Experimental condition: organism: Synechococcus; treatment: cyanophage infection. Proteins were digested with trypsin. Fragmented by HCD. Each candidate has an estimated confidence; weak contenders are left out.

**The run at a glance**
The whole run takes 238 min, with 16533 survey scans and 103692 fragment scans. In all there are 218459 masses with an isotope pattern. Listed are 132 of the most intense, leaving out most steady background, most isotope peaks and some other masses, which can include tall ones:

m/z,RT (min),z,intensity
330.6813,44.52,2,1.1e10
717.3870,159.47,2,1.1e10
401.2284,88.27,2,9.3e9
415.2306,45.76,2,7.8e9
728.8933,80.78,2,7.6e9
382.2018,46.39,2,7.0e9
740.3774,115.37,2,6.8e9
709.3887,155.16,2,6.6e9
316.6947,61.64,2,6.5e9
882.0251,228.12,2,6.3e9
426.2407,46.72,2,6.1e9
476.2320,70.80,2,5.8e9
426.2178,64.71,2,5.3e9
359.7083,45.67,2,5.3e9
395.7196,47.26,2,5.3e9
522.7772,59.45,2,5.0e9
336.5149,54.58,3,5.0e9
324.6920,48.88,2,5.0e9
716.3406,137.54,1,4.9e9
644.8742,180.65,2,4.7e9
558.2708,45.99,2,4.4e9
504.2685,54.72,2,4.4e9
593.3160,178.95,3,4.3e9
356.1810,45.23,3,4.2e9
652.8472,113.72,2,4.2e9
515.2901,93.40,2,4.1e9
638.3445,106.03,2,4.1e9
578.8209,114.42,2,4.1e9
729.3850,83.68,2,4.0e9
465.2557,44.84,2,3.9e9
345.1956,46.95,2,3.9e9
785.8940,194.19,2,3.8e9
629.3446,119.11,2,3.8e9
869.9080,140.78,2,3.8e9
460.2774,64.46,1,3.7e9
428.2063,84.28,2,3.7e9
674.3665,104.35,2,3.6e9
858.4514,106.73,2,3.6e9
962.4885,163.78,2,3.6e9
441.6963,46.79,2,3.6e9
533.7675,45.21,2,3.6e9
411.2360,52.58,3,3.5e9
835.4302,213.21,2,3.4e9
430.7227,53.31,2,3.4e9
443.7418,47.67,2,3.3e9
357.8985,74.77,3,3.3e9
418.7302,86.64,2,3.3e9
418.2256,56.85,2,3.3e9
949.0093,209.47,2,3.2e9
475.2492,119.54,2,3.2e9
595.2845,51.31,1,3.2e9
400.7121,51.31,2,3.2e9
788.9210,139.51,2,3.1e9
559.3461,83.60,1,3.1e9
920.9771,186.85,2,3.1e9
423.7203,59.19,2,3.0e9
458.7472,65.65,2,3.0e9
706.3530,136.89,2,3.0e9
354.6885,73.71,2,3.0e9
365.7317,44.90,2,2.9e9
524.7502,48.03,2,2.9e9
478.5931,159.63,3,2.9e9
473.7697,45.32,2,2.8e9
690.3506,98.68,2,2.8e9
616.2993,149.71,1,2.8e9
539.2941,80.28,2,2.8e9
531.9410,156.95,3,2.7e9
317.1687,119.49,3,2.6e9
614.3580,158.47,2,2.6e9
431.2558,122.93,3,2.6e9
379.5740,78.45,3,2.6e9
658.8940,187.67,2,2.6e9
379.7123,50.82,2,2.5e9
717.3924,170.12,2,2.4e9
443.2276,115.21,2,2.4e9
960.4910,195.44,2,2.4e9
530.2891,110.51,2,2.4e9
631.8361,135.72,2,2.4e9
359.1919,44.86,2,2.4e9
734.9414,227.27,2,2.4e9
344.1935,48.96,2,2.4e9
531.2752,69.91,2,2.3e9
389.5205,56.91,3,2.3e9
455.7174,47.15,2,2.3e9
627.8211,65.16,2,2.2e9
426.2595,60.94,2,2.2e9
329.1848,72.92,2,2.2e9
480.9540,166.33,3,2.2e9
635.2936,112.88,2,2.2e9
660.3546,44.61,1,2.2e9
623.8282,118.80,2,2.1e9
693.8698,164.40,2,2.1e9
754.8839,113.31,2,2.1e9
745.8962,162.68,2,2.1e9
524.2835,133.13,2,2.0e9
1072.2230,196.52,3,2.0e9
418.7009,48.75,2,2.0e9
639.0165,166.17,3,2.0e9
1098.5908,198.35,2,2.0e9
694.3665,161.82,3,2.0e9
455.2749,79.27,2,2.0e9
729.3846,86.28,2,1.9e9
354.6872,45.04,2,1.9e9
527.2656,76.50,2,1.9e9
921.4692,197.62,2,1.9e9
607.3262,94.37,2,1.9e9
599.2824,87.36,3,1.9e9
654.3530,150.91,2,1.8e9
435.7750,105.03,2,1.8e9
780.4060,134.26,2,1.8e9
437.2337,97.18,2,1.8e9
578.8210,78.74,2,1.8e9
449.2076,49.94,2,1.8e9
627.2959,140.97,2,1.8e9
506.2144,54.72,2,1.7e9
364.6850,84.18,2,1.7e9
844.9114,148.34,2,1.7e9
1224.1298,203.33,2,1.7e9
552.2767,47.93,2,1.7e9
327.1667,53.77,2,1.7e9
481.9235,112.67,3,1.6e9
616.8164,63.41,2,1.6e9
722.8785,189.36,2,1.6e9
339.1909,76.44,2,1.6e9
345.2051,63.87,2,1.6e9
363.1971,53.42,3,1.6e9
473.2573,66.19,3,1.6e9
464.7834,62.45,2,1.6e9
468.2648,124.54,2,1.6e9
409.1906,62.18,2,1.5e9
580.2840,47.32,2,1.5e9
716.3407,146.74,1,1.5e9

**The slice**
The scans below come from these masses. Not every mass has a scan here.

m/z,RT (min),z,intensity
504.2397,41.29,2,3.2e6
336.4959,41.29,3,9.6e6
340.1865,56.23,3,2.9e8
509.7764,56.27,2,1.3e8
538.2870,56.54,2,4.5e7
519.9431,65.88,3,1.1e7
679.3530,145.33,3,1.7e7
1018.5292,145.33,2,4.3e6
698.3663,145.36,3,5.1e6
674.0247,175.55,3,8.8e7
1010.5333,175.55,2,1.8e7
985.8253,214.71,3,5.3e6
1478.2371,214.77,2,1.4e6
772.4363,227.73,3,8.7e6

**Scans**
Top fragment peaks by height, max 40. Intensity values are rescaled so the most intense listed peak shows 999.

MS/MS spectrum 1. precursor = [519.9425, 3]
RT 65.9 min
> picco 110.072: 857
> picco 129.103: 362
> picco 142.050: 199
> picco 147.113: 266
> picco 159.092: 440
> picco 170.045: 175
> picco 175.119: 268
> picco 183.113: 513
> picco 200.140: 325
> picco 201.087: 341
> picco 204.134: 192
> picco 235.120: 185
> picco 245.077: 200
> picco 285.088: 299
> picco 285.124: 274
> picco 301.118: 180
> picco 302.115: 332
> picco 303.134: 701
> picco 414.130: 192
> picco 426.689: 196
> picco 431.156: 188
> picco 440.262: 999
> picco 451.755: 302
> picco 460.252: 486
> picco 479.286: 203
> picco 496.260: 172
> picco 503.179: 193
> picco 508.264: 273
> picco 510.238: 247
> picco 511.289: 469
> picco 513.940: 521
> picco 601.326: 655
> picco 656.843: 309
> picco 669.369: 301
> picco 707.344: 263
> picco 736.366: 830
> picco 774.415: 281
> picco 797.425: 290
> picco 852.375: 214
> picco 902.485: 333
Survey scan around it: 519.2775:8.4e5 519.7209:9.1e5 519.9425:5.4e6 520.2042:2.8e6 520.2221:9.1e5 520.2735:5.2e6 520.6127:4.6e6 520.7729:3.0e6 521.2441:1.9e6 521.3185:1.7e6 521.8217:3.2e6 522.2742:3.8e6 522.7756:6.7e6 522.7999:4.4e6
Annotated peaks:
immonium H: 110.07
y1: 175.12
a2: 200.14
y4: 440.26
y9++: 496.26
precursor-H2O+++: 513.94
y11++: 601.33
b12++: 656.84
y6: 669.37
y7: 797.43
Proposed sequence: QVEPLGHQTQPPAR (99%)

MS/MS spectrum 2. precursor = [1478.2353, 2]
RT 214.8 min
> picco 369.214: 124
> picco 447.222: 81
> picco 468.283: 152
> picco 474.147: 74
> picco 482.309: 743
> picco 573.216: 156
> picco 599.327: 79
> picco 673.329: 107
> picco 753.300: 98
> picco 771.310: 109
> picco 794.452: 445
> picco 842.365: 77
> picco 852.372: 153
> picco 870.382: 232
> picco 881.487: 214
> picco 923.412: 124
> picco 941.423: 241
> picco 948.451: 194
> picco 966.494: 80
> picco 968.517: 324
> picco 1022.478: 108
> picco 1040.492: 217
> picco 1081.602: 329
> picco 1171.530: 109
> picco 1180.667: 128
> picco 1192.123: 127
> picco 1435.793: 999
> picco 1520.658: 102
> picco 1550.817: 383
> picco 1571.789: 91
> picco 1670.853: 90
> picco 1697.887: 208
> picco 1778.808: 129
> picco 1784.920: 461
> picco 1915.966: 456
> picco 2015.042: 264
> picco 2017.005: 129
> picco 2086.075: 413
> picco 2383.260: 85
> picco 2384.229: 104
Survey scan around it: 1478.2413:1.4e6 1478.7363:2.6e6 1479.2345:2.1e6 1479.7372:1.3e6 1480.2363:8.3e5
Annotated peaks:
int. PTVA: 369.21
int. PTVAV: 468.28
y4: 482.31
b6: 573.22
int. PTVAVM: 599.33
b8-H2O: 753.30
b8: 771.31
y7: 794.45
b9-H2O: 852.37
b9: 870.38
y8: 881.49
b10-H2O: 923.41
b10: 941.42
y9: 968.52
b11-H2O: 1022.48
b11: 1040.49
y10: 1081.60
b12: 1171.53
y11: 1180.67
y23++: 1192.12
y14: 1435.79
b15: 1520.66
y15: 1550.82
y16: 1697.89
y17: 1784.92
y18: 1915.97
y19: 2015.04
y20: 2086.08
Proposed sequence: VDGDGEPTVAVMSFDPSAVLSSPTNPPLR (90%)

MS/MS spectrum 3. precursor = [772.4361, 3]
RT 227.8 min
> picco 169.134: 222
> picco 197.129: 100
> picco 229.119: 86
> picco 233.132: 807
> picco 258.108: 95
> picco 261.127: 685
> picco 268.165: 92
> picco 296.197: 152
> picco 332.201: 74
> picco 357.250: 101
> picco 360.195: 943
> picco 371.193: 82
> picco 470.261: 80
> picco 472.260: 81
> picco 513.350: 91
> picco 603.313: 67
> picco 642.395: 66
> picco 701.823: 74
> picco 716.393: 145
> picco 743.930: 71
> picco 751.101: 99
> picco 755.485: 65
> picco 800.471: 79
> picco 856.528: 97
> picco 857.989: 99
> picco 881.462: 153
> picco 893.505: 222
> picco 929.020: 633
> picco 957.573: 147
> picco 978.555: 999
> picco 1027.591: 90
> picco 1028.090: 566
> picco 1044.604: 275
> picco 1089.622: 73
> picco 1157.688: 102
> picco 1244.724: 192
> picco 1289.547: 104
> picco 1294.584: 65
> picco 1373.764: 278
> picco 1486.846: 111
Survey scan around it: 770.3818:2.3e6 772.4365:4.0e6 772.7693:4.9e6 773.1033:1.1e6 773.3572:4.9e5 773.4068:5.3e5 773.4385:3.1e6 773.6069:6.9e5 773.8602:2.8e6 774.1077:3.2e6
Annotated peaks:
b2-CH4SO: 197.13
int. DL: 229.12
a2: 233.13
int. AAD: 258.11
b2: 261.13
b3-CH4SO: 296.20
a3: 332.20
y3: 357.25
b3: 360.20
int. AADL: 371.19
y4: 513.35
y5: 642.40
y13++: 743.93
precursor-CH4SO+++: 751.10
y6: 755.49
y14++: 800.47
y7: 856.53
y15++: 857.99
y16++: 893.51
y17++: 929.02
y8: 957.57
y18++: 978.56
y19++: 1028.09
y9: 1044.60
y10: 1157.69
y11: 1244.72
y12: 1373.76
y13: 1486.85
Proposed sequence: M[Oxidation]LVVAADLIESLSTTLERPLK (99%)

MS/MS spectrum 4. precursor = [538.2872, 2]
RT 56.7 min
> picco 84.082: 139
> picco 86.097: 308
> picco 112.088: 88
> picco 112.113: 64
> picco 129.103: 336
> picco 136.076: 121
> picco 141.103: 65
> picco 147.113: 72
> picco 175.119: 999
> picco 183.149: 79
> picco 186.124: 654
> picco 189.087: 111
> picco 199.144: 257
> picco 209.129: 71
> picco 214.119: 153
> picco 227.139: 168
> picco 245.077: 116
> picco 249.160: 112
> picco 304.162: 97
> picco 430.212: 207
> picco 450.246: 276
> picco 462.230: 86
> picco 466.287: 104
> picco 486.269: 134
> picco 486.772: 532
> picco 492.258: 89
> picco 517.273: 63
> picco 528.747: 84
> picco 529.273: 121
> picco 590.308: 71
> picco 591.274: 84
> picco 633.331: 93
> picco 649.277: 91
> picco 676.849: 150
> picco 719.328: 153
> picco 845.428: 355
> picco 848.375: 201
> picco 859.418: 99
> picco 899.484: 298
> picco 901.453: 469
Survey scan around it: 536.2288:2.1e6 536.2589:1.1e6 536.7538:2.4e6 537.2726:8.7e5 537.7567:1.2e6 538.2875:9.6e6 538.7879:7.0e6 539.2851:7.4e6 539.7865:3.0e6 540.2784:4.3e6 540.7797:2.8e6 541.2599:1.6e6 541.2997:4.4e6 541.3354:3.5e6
Annotated peaks:
immonium R-NH3: 112.09
immonium Y: 136.08
y1: 175.12
a2: 186.12
b2: 214.12
y4: 486.27
b5: 590.31
y7-NH3: 845.43
b8: 901.45
Proposed sequence: [Carbamidomethyl]-GVGYRPVDR (30%)

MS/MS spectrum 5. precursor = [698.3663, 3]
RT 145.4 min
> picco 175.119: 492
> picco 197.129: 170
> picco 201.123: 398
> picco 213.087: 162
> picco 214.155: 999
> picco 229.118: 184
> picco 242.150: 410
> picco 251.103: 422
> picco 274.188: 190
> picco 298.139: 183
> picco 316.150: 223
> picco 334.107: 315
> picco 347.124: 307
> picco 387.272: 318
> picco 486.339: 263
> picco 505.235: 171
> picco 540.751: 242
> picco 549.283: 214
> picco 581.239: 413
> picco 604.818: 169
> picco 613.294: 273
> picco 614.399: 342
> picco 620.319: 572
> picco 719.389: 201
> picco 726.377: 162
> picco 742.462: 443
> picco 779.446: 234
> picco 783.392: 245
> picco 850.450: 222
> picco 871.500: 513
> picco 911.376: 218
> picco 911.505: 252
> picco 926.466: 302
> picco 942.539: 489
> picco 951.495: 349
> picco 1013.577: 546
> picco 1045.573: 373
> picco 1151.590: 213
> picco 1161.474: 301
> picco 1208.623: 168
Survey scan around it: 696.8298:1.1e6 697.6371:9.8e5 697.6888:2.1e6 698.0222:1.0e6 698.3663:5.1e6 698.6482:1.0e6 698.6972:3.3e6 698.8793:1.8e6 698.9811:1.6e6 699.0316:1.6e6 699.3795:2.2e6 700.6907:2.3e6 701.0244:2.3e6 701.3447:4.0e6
Annotated peaks:
y1: 175.12
a2: 214.16
b2: 242.15
y2: 274.19
y3: 387.27
y4: 486.34
b8++: 505.24
b9++: 540.75
y5: 614.40
y6: 742.46
y7: 871.50
y16++: 926.47
y8: 942.54
y9: 1013.58
Proposed sequence: [Carbamidomethyl]-ALTDKEM[Oxidation]FAAAEQQVLVR (70%)

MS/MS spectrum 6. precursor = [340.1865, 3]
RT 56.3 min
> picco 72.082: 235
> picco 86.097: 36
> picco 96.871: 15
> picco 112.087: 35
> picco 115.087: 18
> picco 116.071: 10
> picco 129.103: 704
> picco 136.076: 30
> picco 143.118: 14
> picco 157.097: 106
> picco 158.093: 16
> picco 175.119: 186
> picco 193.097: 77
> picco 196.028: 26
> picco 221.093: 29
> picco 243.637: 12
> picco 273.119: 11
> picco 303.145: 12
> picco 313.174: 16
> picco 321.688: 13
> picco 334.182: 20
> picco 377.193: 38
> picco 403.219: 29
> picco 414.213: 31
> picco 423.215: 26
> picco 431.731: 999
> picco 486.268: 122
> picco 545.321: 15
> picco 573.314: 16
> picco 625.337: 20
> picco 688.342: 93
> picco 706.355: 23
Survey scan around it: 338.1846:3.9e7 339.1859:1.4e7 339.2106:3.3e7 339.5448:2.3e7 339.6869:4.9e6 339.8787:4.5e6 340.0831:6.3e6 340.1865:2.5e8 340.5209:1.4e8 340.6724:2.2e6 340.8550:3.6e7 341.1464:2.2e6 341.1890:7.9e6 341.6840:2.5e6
Annotated peaks:
immonium V: 72.08
immonium R-NH3: 112.09
a2: 129.10
immonium Y: 136.08
b2: 157.10
y1-NH3: 158.09
y1: 175.12
int. GY-CO: 193.10
int. GY: 221.09
y4++: 243.64
y2-NH3: 273.12
y5-NH3++: 313.17
y5++: 321.69
precursor-H2O+++: 334.18
int. GYR: 377.19
y6++: 403.22
y7-NH3++: 423.22
y7++: 431.73
y4: 486.27
y5-NH3: 625.34
Proposed sequence: GVGYRPVDR (99%)

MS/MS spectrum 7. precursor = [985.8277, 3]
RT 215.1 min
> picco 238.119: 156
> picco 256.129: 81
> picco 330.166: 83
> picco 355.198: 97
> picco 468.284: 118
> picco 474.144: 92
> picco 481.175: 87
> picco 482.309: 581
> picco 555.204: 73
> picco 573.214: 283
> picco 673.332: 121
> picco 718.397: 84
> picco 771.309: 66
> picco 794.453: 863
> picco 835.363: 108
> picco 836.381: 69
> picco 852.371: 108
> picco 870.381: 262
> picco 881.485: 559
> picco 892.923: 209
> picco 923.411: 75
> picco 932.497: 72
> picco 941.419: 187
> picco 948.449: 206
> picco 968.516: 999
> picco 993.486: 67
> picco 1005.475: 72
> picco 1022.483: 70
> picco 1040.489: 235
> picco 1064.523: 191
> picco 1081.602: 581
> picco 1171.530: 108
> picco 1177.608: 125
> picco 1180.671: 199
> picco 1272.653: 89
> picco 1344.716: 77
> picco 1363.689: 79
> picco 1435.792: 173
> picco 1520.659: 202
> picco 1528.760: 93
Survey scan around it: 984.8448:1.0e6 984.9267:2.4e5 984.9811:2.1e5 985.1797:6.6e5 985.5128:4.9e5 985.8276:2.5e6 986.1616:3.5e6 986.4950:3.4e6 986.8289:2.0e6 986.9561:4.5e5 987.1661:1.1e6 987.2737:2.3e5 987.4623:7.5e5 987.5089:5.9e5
Same neutral mass as scan 2, in a different charge state and at about the same time. The peaks in common include scan 2's b15, y4, y7, y8, y9, y10, y11 and y14.
Annotated peaks:
int. PSA-H2O: 238.12
int. PSA: 256.13
int. PSAV: 355.20
int. PTVAV: 468.28
int. MSFD: 481.18
y4: 482.31
b6-H2O: 555.20
b6: 573.21
y14++: 718.40
b8: 771.31
y7: 794.45
b9-H2O: 852.37
b9: 870.38
y8: 881.49
b10-H2O: 923.41
b10: 941.42
y9: 968.52
b11-H2O: 1022.48
b11: 1040.49
y10: 1081.60
b12: 1171.53
y11: 1180.67
y14: 1435.79
b15: 1520.66
Proposed sequence: VDGDGEPTVAVMSFDPSAVLSSPTNPPLR (90%)

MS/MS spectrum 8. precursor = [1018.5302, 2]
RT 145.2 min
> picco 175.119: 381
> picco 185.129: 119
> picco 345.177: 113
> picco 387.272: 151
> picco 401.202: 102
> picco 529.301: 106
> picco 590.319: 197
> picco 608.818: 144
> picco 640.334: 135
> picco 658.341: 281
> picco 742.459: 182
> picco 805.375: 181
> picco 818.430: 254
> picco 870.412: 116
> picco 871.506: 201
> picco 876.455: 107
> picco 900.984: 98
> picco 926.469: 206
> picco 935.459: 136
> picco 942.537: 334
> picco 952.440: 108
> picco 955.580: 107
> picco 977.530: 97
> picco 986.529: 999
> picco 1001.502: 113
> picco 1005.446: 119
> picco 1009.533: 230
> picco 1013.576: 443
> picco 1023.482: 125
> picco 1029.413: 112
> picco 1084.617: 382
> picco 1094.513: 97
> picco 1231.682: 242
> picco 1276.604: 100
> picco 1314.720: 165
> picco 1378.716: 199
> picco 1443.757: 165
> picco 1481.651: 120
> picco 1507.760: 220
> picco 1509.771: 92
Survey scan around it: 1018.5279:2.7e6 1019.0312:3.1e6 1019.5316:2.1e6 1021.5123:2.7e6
Annotated peaks:
y1: 175.12
b2: 185.13
int. TDK: 345.18
y3: 387.27
b4: 401.20
b5: 529.30
b6-H2O: 640.33
b6: 658.34
y6: 742.46
b7: 805.38
y14++: 818.43
y7: 871.51
y16++: 926.47
y8: 942.54
b8: 952.44
precursor-CH4SO++: 986.53
y9: 1013.58
b9: 1023.48
y10: 1084.62
b10: 1094.51
y11: 1231.68
y12-CH4SO: 1314.72
y12: 1378.72
y13-CH4SO: 1443.76
y13: 1507.76
Proposed sequence: ALTDKEM[Oxidation]FAAAEQQVLVR (99%)

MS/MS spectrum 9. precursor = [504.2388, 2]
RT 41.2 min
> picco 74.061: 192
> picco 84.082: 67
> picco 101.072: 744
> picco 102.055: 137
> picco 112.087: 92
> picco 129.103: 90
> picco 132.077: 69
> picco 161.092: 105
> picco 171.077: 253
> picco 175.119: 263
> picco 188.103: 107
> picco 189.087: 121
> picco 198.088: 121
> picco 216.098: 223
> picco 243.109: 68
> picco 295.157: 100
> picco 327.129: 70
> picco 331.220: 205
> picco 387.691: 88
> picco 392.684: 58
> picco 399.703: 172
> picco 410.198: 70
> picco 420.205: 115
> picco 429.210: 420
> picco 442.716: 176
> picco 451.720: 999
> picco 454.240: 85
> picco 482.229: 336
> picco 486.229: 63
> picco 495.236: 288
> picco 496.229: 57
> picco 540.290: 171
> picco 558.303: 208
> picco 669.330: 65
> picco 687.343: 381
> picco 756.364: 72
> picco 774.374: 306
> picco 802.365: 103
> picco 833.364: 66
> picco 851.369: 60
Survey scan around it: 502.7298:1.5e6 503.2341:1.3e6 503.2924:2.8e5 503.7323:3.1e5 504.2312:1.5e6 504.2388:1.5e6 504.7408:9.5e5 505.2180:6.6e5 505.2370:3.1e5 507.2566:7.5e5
Annotated peaks:
a1: 74.06
immonium E: 102.06
immonium R-NH3: 112.09
a2: 161.09
b2-H2O: 171.08
y1: 175.12
b2: 189.09
y4++: 295.16
y2: 331.22
y6++: 410.20
precursor-H2O++: 495.24
y6-NH3: 802.37
b7: 833.36
Proposed sequence: TSTEEERR (90%)

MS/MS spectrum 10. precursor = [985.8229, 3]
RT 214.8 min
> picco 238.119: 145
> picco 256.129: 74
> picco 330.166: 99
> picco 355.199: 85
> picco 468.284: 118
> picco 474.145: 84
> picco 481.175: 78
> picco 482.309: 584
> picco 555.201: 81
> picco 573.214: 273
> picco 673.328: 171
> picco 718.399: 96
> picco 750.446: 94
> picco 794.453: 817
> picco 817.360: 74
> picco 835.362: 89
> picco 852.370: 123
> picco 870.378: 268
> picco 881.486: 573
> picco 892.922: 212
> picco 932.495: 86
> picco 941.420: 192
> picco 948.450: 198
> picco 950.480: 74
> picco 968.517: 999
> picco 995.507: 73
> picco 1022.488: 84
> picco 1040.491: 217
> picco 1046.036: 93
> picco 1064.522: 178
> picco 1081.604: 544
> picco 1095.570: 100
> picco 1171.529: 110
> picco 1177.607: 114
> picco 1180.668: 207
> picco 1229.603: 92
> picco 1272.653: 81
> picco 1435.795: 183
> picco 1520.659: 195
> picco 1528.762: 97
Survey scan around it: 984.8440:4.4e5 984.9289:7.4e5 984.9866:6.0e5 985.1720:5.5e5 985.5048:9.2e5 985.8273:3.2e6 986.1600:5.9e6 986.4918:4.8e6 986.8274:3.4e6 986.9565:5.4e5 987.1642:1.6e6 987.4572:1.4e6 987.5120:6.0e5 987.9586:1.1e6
The same neutral mass as scan 2, at another charge and at about the same time. The peaks in common include that scan's b15, y4, y7, y8, y9, y10, y11 and y14.
Annotated peaks:
int. PSA-H2O: 238.12
int. PSA: 256.13
int. PSAV: 355.20
int. PTVAV: 468.28
int. MSFD: 481.18
y4: 482.31
b6-H2O: 555.20
b6: 573.21
y14++: 718.40
y7: 794.45
b9-H2O: 852.37
b9: 870.38
y8: 881.49
b10: 941.42
y9: 968.52
b11-H2O: 1022.49
b11: 1040.49
y10: 1081.60
b12: 1171.53
y11: 1180.67
y14: 1435.80
b15: 1520.66
Proposed sequence: VDGDGEPTVAVMSFDPSAVLSSPTNPPLR (90%)

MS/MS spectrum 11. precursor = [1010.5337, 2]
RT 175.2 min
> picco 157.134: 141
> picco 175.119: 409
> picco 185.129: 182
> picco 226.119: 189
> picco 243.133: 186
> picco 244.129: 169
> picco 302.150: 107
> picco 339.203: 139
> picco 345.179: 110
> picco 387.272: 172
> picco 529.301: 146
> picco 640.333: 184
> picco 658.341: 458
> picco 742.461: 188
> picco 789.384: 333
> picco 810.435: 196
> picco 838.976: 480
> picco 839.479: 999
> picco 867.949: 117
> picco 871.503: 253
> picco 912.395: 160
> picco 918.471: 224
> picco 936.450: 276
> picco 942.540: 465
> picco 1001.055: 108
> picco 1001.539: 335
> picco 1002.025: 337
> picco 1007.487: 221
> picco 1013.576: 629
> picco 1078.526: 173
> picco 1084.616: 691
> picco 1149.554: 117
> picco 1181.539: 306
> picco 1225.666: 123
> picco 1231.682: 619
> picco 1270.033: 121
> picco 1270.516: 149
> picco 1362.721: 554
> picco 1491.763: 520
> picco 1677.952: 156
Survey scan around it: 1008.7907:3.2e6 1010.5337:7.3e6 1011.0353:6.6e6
Relative to scan 8, the neutral mass is about 15.99 Da lighter. The peaks in common include scan 8's y1, y3, y6, y7, y8, y9, y10 and y11. Moved by the same mass: that scan's b7 to 789.38, b8 to 936.45, b9 to 1007.49, b10 to 1078.53, y12 to 1362.72.
Annotated peaks:
a2: 157.13
y1: 175.12
b2: 185.13
int. DK: 244.13
int. TDK: 345.18
y3: 387.27
b5: 529.30
b6-H2O: 640.33
b6: 658.34
y6: 742.46
b7: 789.38
y14++: 810.44
y15++: 867.95
y7: 871.50
y16++: 918.47
b8: 936.45
y8: 942.54
precursor-NH3++: 1002.03
b9: 1007.49
y9: 1013.58
b10: 1078.53
y10: 1084.62
b11: 1149.55
y11: 1231.68
y12: 1362.72
y13: 1491.76
Proposed sequence: ALTDKEMFAAAEQQVLVR (99%)

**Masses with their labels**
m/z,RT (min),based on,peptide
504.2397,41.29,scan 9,TSTEEERR
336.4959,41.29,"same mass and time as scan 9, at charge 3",TSTEEERR
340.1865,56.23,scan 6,GVGYRPVDR
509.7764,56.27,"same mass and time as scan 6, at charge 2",GVGYRPVDR
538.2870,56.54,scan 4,[Carbamidomethyl]-GVGYRPVDR (only a guess)
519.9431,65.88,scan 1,QVEPLGHQTQPPAR
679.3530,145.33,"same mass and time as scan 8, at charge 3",ALTDKEM[Oxidation]FAAAEQQVLVR
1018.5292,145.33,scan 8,ALTDKEM[Oxidation]FAAAEQQVLVR
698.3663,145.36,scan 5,[Carbamidomethyl]-ALTDKEM[Oxidation]FAAAEQQVLVR (uncertain)
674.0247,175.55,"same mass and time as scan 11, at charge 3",ALTDKEMFAAAEQQVLVR
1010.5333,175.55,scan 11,ALTDKEMFAAAEQQVLVR
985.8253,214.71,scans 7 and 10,VDGDGEPTVAVMSFDPSAVLSSPTNPPLR
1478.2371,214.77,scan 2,VDGDGEPTVAVMSFDPSAVLSSPTNPPLR
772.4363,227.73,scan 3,M[Oxidation]LVVAADLIESLSTTLERPLK